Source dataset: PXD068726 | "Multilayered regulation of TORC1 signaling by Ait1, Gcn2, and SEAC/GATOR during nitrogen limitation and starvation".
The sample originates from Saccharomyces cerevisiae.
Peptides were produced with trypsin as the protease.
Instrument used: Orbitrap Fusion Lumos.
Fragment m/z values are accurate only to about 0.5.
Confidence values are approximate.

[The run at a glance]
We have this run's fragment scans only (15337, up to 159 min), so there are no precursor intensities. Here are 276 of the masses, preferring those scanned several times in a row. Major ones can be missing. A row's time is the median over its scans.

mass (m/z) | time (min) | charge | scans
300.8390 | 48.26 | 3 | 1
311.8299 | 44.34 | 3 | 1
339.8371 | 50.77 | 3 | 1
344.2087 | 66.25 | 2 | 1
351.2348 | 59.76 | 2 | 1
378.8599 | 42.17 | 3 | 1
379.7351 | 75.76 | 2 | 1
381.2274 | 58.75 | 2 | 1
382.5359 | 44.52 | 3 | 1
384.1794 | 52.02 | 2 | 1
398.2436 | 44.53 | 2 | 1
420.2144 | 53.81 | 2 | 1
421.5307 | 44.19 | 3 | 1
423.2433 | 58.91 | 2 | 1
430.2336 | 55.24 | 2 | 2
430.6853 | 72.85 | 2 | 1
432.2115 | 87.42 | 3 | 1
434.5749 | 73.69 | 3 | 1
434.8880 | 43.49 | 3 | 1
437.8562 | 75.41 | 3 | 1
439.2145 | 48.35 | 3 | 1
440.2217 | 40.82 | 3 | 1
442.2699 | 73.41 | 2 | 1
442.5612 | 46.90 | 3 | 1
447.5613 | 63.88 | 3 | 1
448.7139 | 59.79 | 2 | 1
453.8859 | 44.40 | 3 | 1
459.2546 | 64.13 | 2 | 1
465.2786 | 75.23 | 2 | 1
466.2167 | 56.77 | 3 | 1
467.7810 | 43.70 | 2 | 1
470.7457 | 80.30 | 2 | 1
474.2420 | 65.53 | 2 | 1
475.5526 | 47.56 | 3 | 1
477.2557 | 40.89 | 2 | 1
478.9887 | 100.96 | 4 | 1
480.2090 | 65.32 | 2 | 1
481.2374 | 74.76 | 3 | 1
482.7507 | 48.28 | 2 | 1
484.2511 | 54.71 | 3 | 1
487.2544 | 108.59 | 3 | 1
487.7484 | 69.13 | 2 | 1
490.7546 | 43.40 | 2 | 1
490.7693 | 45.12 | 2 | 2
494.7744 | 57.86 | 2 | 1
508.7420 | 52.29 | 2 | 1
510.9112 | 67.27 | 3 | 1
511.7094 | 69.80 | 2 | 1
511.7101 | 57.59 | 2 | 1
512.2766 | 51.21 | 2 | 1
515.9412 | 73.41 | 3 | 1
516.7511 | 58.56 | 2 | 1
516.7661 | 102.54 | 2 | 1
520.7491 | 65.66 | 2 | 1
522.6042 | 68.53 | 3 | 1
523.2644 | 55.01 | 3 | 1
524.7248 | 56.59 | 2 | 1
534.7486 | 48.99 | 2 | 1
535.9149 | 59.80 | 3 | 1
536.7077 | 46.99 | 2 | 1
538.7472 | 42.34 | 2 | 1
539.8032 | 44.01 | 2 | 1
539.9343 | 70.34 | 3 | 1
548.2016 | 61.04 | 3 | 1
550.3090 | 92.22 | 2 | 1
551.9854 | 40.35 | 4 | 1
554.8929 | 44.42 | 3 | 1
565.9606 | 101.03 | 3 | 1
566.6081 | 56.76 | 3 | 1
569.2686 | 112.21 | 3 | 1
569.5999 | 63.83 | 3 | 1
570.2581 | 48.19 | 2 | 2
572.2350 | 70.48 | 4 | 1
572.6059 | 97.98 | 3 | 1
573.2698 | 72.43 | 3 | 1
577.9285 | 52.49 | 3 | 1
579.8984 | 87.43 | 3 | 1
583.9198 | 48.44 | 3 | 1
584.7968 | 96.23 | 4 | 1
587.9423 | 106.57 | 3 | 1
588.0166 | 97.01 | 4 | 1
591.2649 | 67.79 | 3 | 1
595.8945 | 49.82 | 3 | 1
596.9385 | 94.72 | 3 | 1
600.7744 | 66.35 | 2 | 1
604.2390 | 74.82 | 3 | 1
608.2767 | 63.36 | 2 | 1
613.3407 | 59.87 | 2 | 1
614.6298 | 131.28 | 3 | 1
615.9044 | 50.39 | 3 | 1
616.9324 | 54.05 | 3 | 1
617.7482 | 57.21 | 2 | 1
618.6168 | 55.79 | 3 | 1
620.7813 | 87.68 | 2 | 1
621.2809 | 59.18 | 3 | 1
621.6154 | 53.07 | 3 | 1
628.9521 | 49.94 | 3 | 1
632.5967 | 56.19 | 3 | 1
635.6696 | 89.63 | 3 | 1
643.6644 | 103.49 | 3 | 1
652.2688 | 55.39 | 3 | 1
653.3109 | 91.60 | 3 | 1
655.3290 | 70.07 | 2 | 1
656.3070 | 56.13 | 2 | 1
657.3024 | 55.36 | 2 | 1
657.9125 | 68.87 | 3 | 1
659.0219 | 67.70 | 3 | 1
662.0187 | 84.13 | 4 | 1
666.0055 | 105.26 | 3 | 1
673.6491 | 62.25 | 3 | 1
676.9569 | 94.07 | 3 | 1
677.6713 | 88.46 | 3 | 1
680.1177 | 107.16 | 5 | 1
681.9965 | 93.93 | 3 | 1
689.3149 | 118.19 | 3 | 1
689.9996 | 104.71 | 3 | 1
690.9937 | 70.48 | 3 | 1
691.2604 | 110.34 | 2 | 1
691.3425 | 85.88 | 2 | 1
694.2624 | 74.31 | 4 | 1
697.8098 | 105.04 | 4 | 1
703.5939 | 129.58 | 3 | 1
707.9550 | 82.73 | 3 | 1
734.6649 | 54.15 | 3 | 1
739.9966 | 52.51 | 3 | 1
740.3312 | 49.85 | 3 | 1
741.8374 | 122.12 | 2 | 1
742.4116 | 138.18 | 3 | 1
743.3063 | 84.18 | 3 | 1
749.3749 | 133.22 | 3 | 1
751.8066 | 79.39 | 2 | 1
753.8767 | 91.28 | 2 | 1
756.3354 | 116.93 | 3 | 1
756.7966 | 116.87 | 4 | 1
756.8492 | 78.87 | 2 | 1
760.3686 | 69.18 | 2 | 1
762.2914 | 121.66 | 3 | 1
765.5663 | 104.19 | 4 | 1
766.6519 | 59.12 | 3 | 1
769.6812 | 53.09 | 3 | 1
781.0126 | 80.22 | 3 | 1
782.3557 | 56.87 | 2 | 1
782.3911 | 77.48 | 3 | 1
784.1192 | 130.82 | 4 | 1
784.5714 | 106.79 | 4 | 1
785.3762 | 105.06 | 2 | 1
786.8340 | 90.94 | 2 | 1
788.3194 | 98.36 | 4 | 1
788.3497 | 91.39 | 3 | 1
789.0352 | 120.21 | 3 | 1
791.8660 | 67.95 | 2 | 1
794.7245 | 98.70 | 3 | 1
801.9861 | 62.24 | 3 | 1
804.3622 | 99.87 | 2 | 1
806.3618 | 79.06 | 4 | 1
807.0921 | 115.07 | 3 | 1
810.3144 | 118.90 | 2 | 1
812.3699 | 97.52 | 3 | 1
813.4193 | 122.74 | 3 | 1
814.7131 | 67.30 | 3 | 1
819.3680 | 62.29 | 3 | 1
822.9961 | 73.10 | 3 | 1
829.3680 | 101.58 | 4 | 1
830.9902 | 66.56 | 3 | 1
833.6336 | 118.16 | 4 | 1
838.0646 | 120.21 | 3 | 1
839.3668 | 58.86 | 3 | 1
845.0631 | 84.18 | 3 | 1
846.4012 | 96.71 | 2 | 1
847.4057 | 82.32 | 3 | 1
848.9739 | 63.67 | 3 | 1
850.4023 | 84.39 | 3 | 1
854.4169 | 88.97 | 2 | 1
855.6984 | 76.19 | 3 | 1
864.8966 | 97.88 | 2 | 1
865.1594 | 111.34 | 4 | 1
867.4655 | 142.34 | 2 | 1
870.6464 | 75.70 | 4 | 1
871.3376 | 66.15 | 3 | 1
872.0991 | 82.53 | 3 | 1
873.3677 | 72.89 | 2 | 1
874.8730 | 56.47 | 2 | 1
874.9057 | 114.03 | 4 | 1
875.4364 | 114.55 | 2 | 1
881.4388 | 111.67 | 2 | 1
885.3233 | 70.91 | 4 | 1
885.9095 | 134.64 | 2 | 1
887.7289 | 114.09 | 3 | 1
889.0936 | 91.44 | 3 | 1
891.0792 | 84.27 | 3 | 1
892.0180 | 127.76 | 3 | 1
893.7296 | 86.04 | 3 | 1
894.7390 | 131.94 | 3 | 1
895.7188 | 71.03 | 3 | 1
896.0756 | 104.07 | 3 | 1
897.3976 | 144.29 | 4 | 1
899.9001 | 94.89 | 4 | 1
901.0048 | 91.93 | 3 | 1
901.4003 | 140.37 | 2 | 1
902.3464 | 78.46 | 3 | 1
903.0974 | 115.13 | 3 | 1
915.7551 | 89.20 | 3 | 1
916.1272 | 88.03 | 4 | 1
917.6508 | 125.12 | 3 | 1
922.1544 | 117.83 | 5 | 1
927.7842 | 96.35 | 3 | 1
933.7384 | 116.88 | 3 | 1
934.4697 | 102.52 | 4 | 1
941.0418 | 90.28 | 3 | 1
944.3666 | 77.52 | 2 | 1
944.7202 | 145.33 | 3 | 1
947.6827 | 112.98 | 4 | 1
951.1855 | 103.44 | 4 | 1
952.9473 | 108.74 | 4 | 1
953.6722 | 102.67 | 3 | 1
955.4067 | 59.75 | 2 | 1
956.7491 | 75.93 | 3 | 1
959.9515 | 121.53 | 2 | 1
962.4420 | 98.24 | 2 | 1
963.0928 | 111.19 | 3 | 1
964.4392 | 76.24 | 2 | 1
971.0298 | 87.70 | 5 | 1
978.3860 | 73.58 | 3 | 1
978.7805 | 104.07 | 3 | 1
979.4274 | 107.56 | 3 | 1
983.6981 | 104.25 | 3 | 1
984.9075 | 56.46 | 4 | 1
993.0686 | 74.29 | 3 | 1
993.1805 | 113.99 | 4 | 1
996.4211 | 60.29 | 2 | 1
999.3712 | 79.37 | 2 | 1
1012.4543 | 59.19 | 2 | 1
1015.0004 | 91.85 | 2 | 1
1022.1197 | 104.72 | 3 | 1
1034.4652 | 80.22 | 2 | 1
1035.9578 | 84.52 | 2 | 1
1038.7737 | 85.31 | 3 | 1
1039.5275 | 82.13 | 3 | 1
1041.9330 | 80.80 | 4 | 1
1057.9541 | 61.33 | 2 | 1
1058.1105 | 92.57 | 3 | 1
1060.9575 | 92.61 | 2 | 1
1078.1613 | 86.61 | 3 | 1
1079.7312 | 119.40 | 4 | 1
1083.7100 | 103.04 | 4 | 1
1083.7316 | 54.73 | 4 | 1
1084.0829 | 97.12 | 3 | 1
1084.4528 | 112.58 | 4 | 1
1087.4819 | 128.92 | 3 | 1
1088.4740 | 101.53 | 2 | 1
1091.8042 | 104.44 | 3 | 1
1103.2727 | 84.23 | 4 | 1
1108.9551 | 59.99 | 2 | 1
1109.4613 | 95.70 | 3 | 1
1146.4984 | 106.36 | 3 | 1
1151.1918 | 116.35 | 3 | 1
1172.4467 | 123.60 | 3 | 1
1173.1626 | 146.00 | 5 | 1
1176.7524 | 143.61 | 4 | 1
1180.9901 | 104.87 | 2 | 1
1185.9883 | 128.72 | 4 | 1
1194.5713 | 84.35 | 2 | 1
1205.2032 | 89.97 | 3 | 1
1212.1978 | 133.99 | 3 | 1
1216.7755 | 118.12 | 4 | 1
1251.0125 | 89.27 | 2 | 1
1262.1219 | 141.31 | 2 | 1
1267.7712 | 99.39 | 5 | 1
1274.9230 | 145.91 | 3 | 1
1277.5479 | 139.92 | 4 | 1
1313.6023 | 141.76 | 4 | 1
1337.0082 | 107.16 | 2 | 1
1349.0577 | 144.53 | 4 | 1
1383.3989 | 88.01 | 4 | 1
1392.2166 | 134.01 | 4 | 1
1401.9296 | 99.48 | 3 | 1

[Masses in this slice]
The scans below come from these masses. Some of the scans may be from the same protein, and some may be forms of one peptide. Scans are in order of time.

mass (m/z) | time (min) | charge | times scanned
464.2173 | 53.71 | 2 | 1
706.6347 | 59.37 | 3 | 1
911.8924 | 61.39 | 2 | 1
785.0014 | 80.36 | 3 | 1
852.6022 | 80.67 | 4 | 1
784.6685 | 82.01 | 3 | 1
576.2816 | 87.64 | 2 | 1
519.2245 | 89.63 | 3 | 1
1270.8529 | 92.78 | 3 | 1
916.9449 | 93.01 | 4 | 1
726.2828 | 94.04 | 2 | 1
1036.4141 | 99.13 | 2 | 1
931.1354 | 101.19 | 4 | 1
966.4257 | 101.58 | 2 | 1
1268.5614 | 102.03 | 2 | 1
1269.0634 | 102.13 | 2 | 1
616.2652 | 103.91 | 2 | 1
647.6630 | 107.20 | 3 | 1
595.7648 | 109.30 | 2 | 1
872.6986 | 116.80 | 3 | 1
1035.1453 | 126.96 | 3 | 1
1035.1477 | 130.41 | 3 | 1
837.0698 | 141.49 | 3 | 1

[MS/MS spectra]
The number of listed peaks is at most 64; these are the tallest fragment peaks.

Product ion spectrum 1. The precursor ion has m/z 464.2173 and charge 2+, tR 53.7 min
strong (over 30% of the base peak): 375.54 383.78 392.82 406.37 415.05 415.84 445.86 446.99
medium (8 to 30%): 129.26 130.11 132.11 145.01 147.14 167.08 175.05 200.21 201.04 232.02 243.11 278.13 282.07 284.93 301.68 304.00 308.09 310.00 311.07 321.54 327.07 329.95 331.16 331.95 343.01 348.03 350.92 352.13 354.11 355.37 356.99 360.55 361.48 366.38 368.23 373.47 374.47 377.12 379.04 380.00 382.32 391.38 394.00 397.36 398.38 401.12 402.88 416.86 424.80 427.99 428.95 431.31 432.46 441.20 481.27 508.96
Candidate: unassigned

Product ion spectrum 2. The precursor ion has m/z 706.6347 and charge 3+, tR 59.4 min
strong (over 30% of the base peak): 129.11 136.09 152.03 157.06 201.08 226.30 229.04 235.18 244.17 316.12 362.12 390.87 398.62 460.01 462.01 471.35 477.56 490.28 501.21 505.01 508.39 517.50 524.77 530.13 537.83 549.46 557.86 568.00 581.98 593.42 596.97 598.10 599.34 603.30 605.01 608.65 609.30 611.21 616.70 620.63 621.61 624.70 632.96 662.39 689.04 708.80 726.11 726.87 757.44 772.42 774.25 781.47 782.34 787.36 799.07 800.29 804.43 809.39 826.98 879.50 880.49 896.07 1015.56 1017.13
Candidate: LDSSSPNS[+79.9663]HPHPSGLNS[+79.9663]PK (confidence 75%); or LDSSS[+79.9663]PNSHPHPSGLNS[+79.9663]PK (confidence 15%)
Peak assignments, taking the likeliest candidate: 244.17: y2, 879.50: y8, 229.04: b2, 316.12: b3, 490.28: b5, 620.63: b11^2+, 201.08: a2

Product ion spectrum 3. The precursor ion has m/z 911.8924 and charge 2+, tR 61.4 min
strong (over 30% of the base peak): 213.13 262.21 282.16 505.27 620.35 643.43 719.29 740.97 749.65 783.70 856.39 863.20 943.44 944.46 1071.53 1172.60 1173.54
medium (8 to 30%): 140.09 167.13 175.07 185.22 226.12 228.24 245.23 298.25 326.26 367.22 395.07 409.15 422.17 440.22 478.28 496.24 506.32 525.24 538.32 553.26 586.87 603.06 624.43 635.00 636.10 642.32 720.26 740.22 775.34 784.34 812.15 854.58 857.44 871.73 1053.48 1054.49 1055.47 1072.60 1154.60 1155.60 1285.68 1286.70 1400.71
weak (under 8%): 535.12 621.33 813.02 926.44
Candidate: TGS[+79.9663]PDITQSHVDNESR (confidence 98%)
Peak assignments: 175.07: y1, 262.21: y2, 505.27: y4, 620.35: y5, 719.29: y6, 856.39: y7, 943.44: y8, 1071.53: y9, 1172.60: y10, 586.87: y10^2+, 1285.68: y11, 643.43: y11^2+, 1400.71: y12, 749.65: y13^2+, 326.26: b3, 538.32: b5, 245.23: y2-NH3, 926.44: y8-NH3, 1053.48: y9-H2O, 1054.49: y9-NH3, 1154.60: y10-H2O, 1155.60: y10-NH3, 228.24: b3-H3PO4, 440.22: b5-H3PO4, 553.26: b6-H3PO4, 298.25: a3, 863.20: precursor-H3PO4^2+, 506.32: y4 iso1, 621.33: y5 iso1, 720.26: y6 iso1, 857.44: y7 iso1, 944.46: y8 iso1, 1055.47: y9-NH3 iso1, 1072.60: y9 iso1, 1173.54: y10 iso1, 1286.70: y11 iso1

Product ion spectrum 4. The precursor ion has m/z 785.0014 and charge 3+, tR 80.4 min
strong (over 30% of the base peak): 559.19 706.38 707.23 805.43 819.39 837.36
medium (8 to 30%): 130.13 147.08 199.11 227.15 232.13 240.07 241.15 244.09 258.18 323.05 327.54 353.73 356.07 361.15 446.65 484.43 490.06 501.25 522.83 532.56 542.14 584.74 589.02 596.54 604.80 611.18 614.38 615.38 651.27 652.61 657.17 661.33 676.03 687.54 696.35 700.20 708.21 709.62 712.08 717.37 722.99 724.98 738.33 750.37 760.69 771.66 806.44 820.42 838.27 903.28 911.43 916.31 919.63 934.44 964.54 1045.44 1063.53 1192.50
Candidate: VPSHEEASPEEQEVFS[+79.9663]EEGR as its M+1 isotope (confidence 99%)
Peak assignments: 232.13: y2, 361.15: y3, 657.17: y5, 903.28: y7, 750.37: b7, 1063.53: b10, 532.56: b10^2+, 1192.50: b11, 559.19: y5-H3PO4, 706.38: y6-H3PO4, 805.43: y7-H3PO4, 819.39: b8-H2O, 1045.44: b10-H2O, 651.27: a6, 709.62: y11^2+ or y12-H3PO4^2+, 837.36: b8 or y14^2+, 934.44: b9 or y8-H3PO4, 707.23: y6-H3PO4 iso1, 806.44: y7-H3PO4 iso1, 820.42: b8-H2O iso1

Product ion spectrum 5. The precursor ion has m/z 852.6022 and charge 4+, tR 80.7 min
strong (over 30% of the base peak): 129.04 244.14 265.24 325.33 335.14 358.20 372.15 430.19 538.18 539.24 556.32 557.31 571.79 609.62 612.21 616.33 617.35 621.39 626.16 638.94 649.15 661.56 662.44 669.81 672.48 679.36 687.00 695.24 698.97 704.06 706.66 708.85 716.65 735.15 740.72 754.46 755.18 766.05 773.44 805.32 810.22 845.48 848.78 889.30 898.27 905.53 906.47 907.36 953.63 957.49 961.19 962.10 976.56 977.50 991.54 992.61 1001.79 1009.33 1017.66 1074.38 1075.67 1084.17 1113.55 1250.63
Candidate: KQDDDDQDNSNEENS[+79.9663]NLDHHAGYFYVTR as its M+1 isotope (confidence 70%); or KQDDDDQDNS[+79.9663]NEENSNLDHHAGYFYVTR as its M+1 isotope (confidence 25%)
Peak assignments, taking the likeliest candidate: 905.53: y7, 976.56: y8, 1113.55: y9, 1250.63: y10, 372.15: b3, 244.14: b4^2+, 845.48: b7, 1074.38: b9, 906.47: y7 iso1, 977.50: y8 iso1

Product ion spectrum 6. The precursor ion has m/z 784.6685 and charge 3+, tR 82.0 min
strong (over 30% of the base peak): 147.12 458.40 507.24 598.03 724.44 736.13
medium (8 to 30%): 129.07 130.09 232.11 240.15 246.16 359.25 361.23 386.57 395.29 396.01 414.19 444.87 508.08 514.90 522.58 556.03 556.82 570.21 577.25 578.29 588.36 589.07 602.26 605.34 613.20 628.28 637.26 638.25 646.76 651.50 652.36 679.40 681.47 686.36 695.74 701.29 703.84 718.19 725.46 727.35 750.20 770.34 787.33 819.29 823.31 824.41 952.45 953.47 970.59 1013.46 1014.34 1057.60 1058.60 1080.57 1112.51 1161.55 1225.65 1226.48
Candidate: VPSHEEAS[+79.9663]PEEQEVFSEEGR (confidence 95%)
Peak assignments: 232.11: y2, 361.23: y3, 577.25: y5, 724.44: y6, 823.31: y7, 952.45: y8, 1080.57: y9, 605.34: y10^2+, 718.19: y12^2+, 679.40: b6, 750.20: b7, 819.29: b8-H3PO4, 578.29: y5 iso1, 725.46: y6 iso1, 953.47: y8 iso1

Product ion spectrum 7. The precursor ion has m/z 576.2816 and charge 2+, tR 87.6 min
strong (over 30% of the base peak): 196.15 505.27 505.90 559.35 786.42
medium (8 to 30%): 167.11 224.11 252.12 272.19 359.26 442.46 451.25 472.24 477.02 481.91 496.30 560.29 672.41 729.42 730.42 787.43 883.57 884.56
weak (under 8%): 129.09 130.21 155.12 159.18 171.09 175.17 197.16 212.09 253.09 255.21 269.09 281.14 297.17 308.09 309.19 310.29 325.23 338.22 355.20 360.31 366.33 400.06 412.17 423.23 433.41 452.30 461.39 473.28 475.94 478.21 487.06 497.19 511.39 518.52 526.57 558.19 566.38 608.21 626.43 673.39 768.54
Candidate: TS[+79.9663]PGGLSISPR (confidence 85%); or T[+79.9663]SPGGLSISPR (confidence 10%)
Peak assignments, taking the likeliest candidate: 175.17: y1, 272.19: y2, 359.26: y3, 472.24: y4, 559.35: y5, 672.41: y6, 729.42: y7, 786.42: y8, 883.57: y9, 442.46: y9^2+, 269.09: b2, 423.23: b4, 255.21: y2-NH3, 768.54: y8-H2O, 477.02: y10-H3PO4^2+, 171.09: b2-H3PO4, 325.23: b4-H3PO4, 338.22: a3, 360.31: y3 iso1, 473.28: y4 iso1, 560.29: y5 iso1, 673.39: y6 iso1, 730.42: y7 iso1, 787.43: y8 iso1, 884.56: y9 iso1

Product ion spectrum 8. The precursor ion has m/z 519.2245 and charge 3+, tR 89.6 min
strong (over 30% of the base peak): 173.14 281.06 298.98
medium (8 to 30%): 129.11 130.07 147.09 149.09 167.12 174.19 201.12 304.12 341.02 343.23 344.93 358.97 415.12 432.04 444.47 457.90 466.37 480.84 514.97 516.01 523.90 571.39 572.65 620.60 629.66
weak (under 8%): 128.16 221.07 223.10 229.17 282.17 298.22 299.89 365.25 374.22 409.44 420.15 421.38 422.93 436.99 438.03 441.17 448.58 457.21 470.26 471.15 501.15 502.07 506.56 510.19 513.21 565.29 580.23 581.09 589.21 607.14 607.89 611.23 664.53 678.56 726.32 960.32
Candidate: SLLDS[+79.9663]PHDTS[+79.9663]PVK (confidence 95%)
Peak assignments: 147.09: y1, 343.23: y3, 510.19: y4, 611.23: y5, 726.32: y6, 960.32: y8, 480.84: y8^2+, 415.12: y10^3+, 678.56: y11^2+, 201.12: b2, 298.98: b5^2+, 523.90: b9^2+, 129.11: y1-H2O, 130.07: y1-NH3, 229.17: y2-NH3, 513.21: y5-H3PO4, 572.65: y10-H3PO4^2+, 298.22: b6-H3PO4^2+, 173.14: a2, 432.04: y7^2+ or y8-H3PO4^2+

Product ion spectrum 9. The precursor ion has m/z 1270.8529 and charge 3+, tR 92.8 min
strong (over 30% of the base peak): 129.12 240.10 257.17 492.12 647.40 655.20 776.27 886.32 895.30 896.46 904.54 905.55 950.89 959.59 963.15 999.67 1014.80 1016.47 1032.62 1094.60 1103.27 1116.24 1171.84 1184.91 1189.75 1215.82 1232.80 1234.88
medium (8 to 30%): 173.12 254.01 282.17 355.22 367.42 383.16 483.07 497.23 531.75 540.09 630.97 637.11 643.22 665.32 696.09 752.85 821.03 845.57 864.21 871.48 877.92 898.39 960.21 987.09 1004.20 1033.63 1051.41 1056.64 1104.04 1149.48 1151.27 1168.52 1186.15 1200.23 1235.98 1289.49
Candidate: MS[+79.9663]S[+79.9663]DEEDFNDIYGDDKPTTTEEVKKEEEQNK (confidence 70%); or another sequence or form (confidence 30%)
Peak assignments: 647.40: y5, 776.27: y6, 904.54: y7, 1032.62: y8, 630.97: y10^2+, 895.30: y15^2+, 959.59: y16^2+, 1103.27: y19^2+, 1184.91: y20^2+, 1116.24: y28^3+, 1171.84: y29^3+, 129.12: y1-H2O, 483.07: b4-H3PO4, 898.39: b15-H3PO4^2+ or y23-H2O^3+, 1033.63: y8 iso1

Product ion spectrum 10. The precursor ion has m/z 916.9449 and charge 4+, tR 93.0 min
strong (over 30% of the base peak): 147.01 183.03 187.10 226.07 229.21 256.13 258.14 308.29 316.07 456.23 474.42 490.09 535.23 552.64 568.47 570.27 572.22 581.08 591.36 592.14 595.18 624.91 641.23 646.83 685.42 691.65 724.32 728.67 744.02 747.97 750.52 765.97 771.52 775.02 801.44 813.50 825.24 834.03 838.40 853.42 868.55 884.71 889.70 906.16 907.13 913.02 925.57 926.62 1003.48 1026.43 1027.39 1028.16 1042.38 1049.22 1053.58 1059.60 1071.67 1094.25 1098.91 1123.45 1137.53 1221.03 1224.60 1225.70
Candidate: LDSSSPNSHPHPSGLNS[+79.9663]PKLPPLPTTSNSNFNSR as its M+1 isotope (confidence 50%); or LDSSS[+79.9663]PNSHPHPSGLNSPKLPPLPTTSNSNFNSR as its M+1 isotope (confidence 15%); or LDSSSPNSHPHPS[+79.9663]GLNSPKLPPLPTTSNSNFNSR as its M+1 isotope (confidence 10%); or LDSSSPNS[+79.9663]HPHPSGLNSPKLPPLPTTSNSNFNSR as its M+1 isotope (confidence 5%); or another sequence or form (confidence 20%)
Peak assignments, taking the likeliest candidate: 724.32: y6, 838.40: y7, 1026.43: y9, 1224.60: y11, 229.21: b2, 316.07: b3, 1221.03: b23^2+, 925.57: y8 or b9, 1225.70: y11 iso1

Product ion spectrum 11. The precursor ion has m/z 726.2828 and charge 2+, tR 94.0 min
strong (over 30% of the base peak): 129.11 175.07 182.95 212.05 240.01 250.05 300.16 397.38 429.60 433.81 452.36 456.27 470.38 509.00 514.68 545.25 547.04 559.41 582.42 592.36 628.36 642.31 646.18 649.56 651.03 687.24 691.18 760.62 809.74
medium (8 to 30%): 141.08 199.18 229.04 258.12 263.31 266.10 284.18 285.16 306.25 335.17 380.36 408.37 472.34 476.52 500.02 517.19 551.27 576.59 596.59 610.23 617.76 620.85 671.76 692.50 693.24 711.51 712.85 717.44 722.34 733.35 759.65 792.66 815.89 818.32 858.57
Candidate: ASVS[+79.9663]AM[+15.9949]S[+79.9663]PPLC[+57.0215]R (confidence 50%); or AS[+79.9663]VSAM[+15.9949]S[+79.9663]PPLC[+57.0215]R (confidence 45%)
Peak assignments, taking the likeliest candidate: 175.07: y1, 335.17: y2, 545.25: y4, 642.31: y5, 258.12: b3, 141.08: b2-H2O, 717.44: precursor-H2O^2+

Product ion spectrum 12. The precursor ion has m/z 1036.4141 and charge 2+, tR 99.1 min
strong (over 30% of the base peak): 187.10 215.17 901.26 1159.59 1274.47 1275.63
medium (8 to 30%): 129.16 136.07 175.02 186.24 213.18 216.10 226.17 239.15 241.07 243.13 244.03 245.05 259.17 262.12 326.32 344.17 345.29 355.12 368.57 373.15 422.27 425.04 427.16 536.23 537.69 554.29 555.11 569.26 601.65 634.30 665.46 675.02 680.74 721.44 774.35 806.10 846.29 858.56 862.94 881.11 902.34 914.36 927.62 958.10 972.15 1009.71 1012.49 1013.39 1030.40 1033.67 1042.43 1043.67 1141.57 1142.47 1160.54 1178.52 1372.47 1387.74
Candidate: TIEENIDEEYS[+79.9663]DEYSR (confidence 95%)
Peak assignments: 175.02: y1, 262.12: y2, 554.29: y4, 1372.47: y10, 215.17: b2, 344.17: b3, 536.23: y4-H2O, 901.26: y7-H3PO4, 1030.40: y8-H3PO4, 1159.59: y9-H3PO4, 1274.47: y10-H3PO4, 569.26: b5-H2O, 187.10: a2, 136.07: Y immonium, 902.34: y7-H3PO4 iso1, 1160.54: y9-H3PO4 iso1, 1275.63: y10-H3PO4 iso1

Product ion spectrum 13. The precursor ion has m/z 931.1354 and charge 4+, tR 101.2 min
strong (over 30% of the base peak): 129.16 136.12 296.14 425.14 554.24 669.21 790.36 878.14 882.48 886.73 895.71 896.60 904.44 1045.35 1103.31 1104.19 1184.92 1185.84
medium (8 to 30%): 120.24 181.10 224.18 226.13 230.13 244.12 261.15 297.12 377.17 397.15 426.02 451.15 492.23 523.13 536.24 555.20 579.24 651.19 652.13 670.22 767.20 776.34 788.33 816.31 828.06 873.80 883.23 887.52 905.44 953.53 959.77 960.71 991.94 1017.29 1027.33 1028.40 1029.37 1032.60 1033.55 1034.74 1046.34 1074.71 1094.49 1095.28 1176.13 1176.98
Candidate: [+42.0106]-S[+79.9663]S[+79.9663]DEEDFNDIYGDDKPTTTEEVKKEEEQNK (confidence 98%)
Peak assignments: 261.15: y2, 776.34: y6, 904.44: y7, 1032.60: y8, 895.71: y15^2+, 959.77: y16^2+, 1074.71: y18^2+, 1103.31: y19^2+, 1184.92: y20^2+, 790.36: y20^3+, 828.06: y21^3+, 1034.74: y26^3+, 377.17: b2, 492.23: b3, 129.16: y1-H2O, 244.12: y2-NH3, 523.13: b4-H3PO4, 652.13: b5-H3PO4, 767.20: b6-H3PO4, 1017.29: y17^2+ or b17-H3PO4^2+, 120.24: F immonium, 136.12: Y immonium, 905.44: y7 iso1, 1033.55: y8 iso1

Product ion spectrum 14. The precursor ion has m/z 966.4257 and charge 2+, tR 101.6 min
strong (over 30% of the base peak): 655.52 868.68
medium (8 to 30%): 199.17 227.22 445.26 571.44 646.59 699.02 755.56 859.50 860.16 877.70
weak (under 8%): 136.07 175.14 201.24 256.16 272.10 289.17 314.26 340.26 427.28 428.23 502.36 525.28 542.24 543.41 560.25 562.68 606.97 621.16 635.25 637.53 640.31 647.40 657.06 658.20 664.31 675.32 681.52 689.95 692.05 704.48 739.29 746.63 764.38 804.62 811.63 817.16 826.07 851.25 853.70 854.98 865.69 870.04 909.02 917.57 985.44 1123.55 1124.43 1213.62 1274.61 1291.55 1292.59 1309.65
Candidate: LLLSPAS[+79.9663]S[+79.9663]NVDDDRNR (confidence 50%); or LLLS[+79.9663]PASS[+79.9663]NVDDDRNR (confidence 30%); or LLLS[+79.9663]PAS[+79.9663]SNVDDDRNR (confidence 20%)
Peak assignments, taking the likeliest candidate: 175.14: y1, 289.17: y2, 445.26: y3, 560.25: y4, 675.32: y5, 502.36: y8^2+, 227.22: b2, 340.26: b3, 272.10: y2-NH3, 542.24: y4-H2O, 985.44: y8-H2O, 655.52: y11-H3PO4^2+, 664.31: b7-H3PO4, 1124.43: b10-H2O, 1274.61: b12-H3PO4, 199.17: a2

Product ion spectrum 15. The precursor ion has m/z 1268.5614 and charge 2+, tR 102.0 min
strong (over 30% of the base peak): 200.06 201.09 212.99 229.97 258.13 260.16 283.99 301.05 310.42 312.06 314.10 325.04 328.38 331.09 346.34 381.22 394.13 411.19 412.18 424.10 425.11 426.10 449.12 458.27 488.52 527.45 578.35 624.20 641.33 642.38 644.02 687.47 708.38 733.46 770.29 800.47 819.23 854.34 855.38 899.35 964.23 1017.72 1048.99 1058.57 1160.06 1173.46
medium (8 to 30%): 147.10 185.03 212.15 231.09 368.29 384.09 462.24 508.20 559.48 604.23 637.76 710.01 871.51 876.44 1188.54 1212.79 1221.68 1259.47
Candidate: QTAQLSNEFC[+57.0215]SSSVEENS[+79.9663]PTIK (confidence 85%); or another sequence or form (confidence 15%)
Peak assignments: 147.10: y1, 260.16: y2, 458.27: y4, 229.97: b2, 301.05: b3, 527.45: y5-H3PO4, 641.33: y6-H3PO4, 770.29: y7-H3PO4, 899.35: y8-H3PO4, 212.15: b2-H2O, 411.19: b4-H2O, 412.18: b4-NH3, 854.34: b8-H2O, 855.38: b8-NH3

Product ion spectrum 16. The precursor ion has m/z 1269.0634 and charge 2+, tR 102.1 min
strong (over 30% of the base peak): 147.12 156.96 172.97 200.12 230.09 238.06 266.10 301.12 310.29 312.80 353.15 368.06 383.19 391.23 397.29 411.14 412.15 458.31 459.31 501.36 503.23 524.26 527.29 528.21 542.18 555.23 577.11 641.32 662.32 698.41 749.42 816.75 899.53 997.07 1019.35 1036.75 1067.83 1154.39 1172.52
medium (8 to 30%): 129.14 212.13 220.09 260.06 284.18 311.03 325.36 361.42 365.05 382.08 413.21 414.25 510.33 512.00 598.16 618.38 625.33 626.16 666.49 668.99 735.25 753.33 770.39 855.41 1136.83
Candidate: QTAQLSNEFC[+57.0215]SSSVEENS[+79.9663]PTIK as its M+1 isotope (confidence 98%)
Peak assignments: 147.12: y1, 260.06: y2, 361.42: y3, 458.31: y4, 625.33: y5, 230.09: b2, 301.12: b3, 542.18: b5, 1019.35: b9, 129.14: y1-H2O, 527.29: y5-H3PO4, 641.32: y6-H3PO4, 770.39: y7-H3PO4, 899.53: y8-H3PO4, 1172.52: y11-H3PO4, 212.13: b2-H2O, 284.18: b3-NH3, 411.14: b4-H2O, 412.15: b4-NH3, 524.26: b5-H2O, 855.41: b8-NH3, 413.21: b4-NH3 iso1

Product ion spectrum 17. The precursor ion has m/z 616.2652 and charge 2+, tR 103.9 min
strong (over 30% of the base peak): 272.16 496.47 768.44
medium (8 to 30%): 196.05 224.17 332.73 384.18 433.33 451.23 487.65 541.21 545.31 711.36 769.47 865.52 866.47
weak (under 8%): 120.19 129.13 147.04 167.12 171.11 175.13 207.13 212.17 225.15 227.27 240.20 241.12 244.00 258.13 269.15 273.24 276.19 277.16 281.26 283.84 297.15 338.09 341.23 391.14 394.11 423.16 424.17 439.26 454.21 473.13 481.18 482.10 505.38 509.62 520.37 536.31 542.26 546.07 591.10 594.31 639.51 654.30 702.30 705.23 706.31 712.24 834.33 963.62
Relative to scan 7, the neutral mass is about 79.97 Da heavier. Shared peaks include that scan's b2, b4, y1 and y2. Moved by the same mass: that scan's y3 to 439.26, y8 to 866.47, y9 to 963.62.
Candidate: TS[+79.9663]PGGLSIS[+79.9663]PR (confidence 70%); or T[+79.9663]SPGGLSIS[+79.9663]PR (confidence 30%)
Peak assignments, taking the likeliest candidate: 175.13: y1, 272.16: y2, 439.26: y3, 866.47: y8, 963.62: y9, 269.15: b2, 423.16: b4, 341.23: y3-H3PO4, 454.21: y4-H3PO4, 541.21: y5-H3PO4, 654.30: y6-H3PO4, 711.36: y7-H3PO4, 768.44: y8-H3PO4, 865.52: y9-H3PO4, 433.33: y9-H3PO4^2+, 171.11: b2-H3PO4, 241.12: a2, 338.09: a3, 542.26: y5-H3PO4 iso1, 712.24: y7-H3PO4 iso1, 769.47: y8-H3PO4 iso1

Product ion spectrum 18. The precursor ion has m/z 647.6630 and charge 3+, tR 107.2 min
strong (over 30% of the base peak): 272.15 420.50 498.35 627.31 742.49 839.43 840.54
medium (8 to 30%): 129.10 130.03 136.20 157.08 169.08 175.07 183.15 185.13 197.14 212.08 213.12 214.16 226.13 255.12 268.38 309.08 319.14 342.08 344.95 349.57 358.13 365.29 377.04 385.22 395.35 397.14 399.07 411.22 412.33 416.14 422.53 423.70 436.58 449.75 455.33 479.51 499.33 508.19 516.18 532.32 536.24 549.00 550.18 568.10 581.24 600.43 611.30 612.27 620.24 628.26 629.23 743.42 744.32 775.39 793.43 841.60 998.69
Candidate: SPTLHSTS[+79.9663]PLPDEIIPR as its M+1 isotope (confidence 60%); or SPTLHST[+79.9663]SPLPDEIIPR as its M+1 isotope (confidence 15%); or SPTLHS[+79.9663]TSPLPDEIIPR as its M+1 isotope (confidence 15%); or SPT[+79.9663]LHSTSPLPDEIIPR as its M+1 isotope (confidence 5%)
Peak assignments, taking the likeliest candidate: 175.07: y1, 272.15: y2, 385.22: y3, 498.35: y4, 627.31: y5, 742.49: y6, 839.43: y7, 420.50: y7^2+, 185.13: b2, 536.24: b5, 255.12: y2-NH3, 397.14: b8-H3PO4^2+, 157.08: a2 or y1-H2O, 628.26: y5 iso1, 743.42: y6 iso1, 840.54: y7 iso1

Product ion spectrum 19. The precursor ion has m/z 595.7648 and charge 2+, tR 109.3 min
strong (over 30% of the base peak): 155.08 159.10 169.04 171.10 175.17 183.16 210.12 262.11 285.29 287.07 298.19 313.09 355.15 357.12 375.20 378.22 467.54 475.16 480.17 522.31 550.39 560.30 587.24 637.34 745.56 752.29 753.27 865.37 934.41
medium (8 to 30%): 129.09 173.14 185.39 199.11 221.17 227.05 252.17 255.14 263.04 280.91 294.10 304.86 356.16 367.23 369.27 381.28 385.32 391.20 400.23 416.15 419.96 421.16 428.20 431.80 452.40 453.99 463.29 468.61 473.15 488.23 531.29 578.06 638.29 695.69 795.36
Candidate: ASS[+79.9663]LDDFISR (confidence 95%)
Peak assignments: 175.17: y1, 262.11: y2, 375.20: y3, 522.31: y4, 637.34: y5, 752.29: y6, 865.37: y7, 560.30: y9^2+, 159.10: b2, 934.41: y8-H3PO4, 298.19: a3, 638.29: y5 iso1, 753.27: y6 iso1

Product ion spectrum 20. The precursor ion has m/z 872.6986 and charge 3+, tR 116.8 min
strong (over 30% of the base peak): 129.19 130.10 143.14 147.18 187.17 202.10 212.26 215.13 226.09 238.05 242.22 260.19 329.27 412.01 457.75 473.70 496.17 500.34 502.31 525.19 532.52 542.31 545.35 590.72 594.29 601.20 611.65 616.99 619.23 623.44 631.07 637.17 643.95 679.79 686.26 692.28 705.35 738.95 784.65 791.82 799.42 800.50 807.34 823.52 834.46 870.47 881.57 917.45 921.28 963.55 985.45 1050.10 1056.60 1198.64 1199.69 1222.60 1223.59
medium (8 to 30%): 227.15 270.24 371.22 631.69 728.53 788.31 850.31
Candidate: QTAQLSNEFC[+57.0215]S[+79.9663]SS[+79.9663]VEENSPTIK (confidence 25%); or QTAQLSNEFC[+57.0215]SS[+79.9663]S[+79.9663]VEENSPTIK (confidence 25%); or QTAQLSNEFC[+57.0215]S[+79.9663]S[+79.9663]SVEENSPTIK (confidence 20%); or QTAQLS[+79.9663]NEFC[+57.0215]SSS[+79.9663]VEENSPTIK (confidence 5%); or another sequence or form (confidence 25%)
Peak assignments, taking the likeliest candidate: 147.18: y1, 260.19: y2, 545.35: y5, 788.31: y7, 917.45: y8, 799.42: y13^2+, 542.31: b5, 850.31: b14^2+, 242.22: y2-H2O, 202.10: a2

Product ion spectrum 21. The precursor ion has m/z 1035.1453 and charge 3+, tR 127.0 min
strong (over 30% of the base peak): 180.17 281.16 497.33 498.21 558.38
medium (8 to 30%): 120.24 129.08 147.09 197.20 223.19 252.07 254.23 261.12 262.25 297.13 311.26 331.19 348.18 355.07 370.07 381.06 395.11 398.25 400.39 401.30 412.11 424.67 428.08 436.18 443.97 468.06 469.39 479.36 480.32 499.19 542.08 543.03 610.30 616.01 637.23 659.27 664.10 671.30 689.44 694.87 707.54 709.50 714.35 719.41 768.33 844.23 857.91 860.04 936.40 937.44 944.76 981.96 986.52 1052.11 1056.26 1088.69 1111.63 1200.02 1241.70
Candidate: SYM[+15.9949]SGFFTGGNS[+79.9663]PMINNLSDSKLPISNK as its M+1 isotope (confidence 60%); or SYM[+15.9949]SGFFT[+79.9663]GGNSPMINNLSDSKLPISNK as its M+1 isotope (confidence 10%); or SYM[+15.9949]SGFFTGGNSPMINNLS[+79.9663]DSKLPISNK as its M+1 isotope (confidence 5%); or SYM[+15.9949]SGFFTGGNSPMINNLSDS[+79.9663]KLPISNK as its M+1 isotope (confidence 5%); or another sequence or form (confidence 20%)
Peak assignments, taking the likeliest candidate: 147.09: y1, 261.12: y2, 348.18: y3, 558.38: y5, 400.39: y7^2+, 443.97: y8^2+, 1088.69: y10, 398.25: b3, 542.08: b5, 689.44: b6, 129.08: y1-H2O, 331.19: y3-NH3, 223.19: a2, 370.07: a3, 671.30: y6 or b6-H2O, 120.24: F immonium

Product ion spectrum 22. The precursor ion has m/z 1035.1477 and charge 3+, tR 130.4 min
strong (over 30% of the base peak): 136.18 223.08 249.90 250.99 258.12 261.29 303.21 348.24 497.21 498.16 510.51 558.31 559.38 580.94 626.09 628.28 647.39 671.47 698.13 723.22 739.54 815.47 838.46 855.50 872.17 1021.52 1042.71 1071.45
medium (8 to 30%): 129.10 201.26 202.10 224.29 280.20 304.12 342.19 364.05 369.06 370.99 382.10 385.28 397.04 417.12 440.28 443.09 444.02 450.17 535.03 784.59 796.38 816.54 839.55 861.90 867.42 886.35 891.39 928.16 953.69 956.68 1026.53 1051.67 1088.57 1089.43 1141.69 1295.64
Candidate: SYMSGFFTGGNS[+79.9663]PM[+15.9949]INNLSDSKLPISNK as its M+1 isotope (confidence 75%); or SYMSGFFTGGNSPM[+15.9949]INNLS[+79.9663]DSKLPISNK as its M+1 isotope (confidence 5%); or SYMSGFFT[+79.9663]GGNSPM[+15.9949]INNLSDSKLPISNK as its M+1 isotope (confidence 5%); or another sequence or form (confidence 15%)
Peak assignments, taking the likeliest candidate: 261.29: y2, 348.24: y3, 558.31: y5, 671.47: y6, 444.02: y8^2+, 1088.57: y10, 250.99: b2, 382.10: b3, 1051.67: b19^2+, 129.10: y1-H2O, 364.05: b3-H2O, 223.08: a2, 1042.71: b19-H2O^2+ or y20-H3PO4^2+, 136.18: Y immonium, 559.38: y5 iso1

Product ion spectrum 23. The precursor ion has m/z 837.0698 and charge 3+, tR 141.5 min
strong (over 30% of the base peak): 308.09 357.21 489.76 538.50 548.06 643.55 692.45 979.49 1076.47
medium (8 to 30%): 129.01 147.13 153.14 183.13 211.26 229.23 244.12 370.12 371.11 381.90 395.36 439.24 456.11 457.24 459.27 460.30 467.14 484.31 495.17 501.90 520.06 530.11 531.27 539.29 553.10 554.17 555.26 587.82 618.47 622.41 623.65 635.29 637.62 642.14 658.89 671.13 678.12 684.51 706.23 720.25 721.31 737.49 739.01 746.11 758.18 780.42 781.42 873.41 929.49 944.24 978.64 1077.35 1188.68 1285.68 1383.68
Candidate: NANALASSSVLPPIPGS[+79.9663]SNNT[+79.9663]PIK (confidence 70%); or NANALASSSVLPPIPGSS[+79.9663]NNT[+79.9663]PIK (confidence 25%)
Peak assignments, taking the likeliest candidate: 147.13: y1, 357.21: y3, 1077.35: y9, 587.82: y10^2+, 371.11: b4, 484.31: b5, 555.26: b6, 929.49: b19^2+, 635.29: y5-NH3, 979.49: y9-H3PO4, 1383.68: y13-H3PO4, 692.45: y13-H3PO4^2+ or y12^2+, 1076.47: y10-H3PO4 or b22-H3PO4^2+

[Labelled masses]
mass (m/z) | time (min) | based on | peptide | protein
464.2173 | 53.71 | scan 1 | unassigned | -
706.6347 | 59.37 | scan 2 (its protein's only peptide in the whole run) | LDSSSPNS[+79.9663]HPHPSGLNS[+79.9663]PK (site uncertain) | INN1 (rests on one peptide)
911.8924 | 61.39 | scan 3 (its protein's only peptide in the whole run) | TGS[+79.9663]PDITQSHVDNESR | MRE11 (rests on one peptide)
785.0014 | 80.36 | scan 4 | VPSHEEASPEEQEVFS[+79.9663]EEGR as its M+1 isotope | SYH1
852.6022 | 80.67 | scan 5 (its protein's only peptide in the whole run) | KQDDDDQDNSNEENS[+79.9663]NLDHHAGYFYVTR as its M+1 isotope (site uncertain) | LEC1 (rests on one peptide)
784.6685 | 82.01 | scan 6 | VPSHEEAS[+79.9663]PEEQEVFSEEGR | SYH1
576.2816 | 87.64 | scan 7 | TS[+79.9663]PGGLSISPR (site uncertain) | ACE2
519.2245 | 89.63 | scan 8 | SLLDS[+79.9663]PHDTS[+79.9663]PVK | ACE2
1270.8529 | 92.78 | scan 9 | MS[+79.9663]S[+79.9663]DEEDFNDIYGDDKPTTTEEVKKEEEQNK (uncertain) | HRP1, if the peptide is right
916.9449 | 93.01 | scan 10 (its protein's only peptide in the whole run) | LDSSSPNSHPHPSGLNS[+79.9663]PKLPPLPTTSNSNFNSR as its M+1 isotope (site uncertain) | INN1 (rests on one peptide)
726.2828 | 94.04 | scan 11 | ASVS[+79.9663]AM[+15.9949]S[+79.9663]PPLC[+57.0215]R (site uncertain) | VSB1
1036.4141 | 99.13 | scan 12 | TIEENIDEEYS[+79.9663]DEYSR | VSB1
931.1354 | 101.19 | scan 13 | [+42.0106]-S[+79.9663]S[+79.9663]DEEDFNDIYGDDKPTTTEEVKKEEEQNK | HRP1
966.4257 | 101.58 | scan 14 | LLLSPAS[+79.9663]S[+79.9663]NVDDDRNR (site uncertain) | VSB1
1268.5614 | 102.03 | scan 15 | QTAQLSNEFC[+57.0215]SSSVEENS[+79.9663]PTIK | VSB1
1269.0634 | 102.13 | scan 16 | QTAQLSNEFC[+57.0215]SSSVEENS[+79.9663]PTIK as its M+1 isotope | VSB1
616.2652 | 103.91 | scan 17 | TS[+79.9663]PGGLSIS[+79.9663]PR (site uncertain) | ACE2
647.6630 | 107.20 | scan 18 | SPTLHSTS[+79.9663]PLPDEIIPR as its M+1 isotope (site uncertain) | ACE2
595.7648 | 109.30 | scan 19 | ASS[+79.9663]LDDFISR | SYH1
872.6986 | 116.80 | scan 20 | QTAQLSNEFC[+57.0215]S[+79.9663]SS[+79.9663]VEENSPTIK (only a guess) | VSB1, if the peptide is right
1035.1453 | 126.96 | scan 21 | SYM[+15.9949]SGFFTGGNS[+79.9663]PMINNLSDSKLPISNK as its M+1 isotope (site uncertain) | VSB1
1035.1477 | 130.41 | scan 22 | SYMSGFFTGGNS[+79.9663]PM[+15.9949]INNLSDSKLPISNK as its M+1 isotope (site uncertain) | VSB1
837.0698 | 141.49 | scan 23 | NANALASSSVLPPIPGS[+79.9663]SNNT[+79.9663]PIK (site uncertain) | ACE2

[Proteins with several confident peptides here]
- Scans 2 and 10: 2 peptides of Ingression protein 1 (INN1, P53901). These scans cover residues 360-393 of its 409 residues.
- Scans 4, 6 and 19: 2 peptides of SMY2 homolog 2 (SYH1, Q02875). These scans cover residues 325-344 and 636-645 of its 849 residues.
- Scans 7, 8, 17, 18 and 23: 4 peptides of Metallothionein expression activator (ACE2, P21192). These scans cover residues 384-394, 466-489, 557-573 and 705-717 of its 770 residues.
- Scans 11, 12, 14, 15, 16, 21 and 22: 5 peptides of Vacuolar basic amino acid transporter VSB1 (VSB1, P53273). These scans cover residues 36-75, 90-111 and 130-161 of its 1036 residues. Scan 20 may belong here too.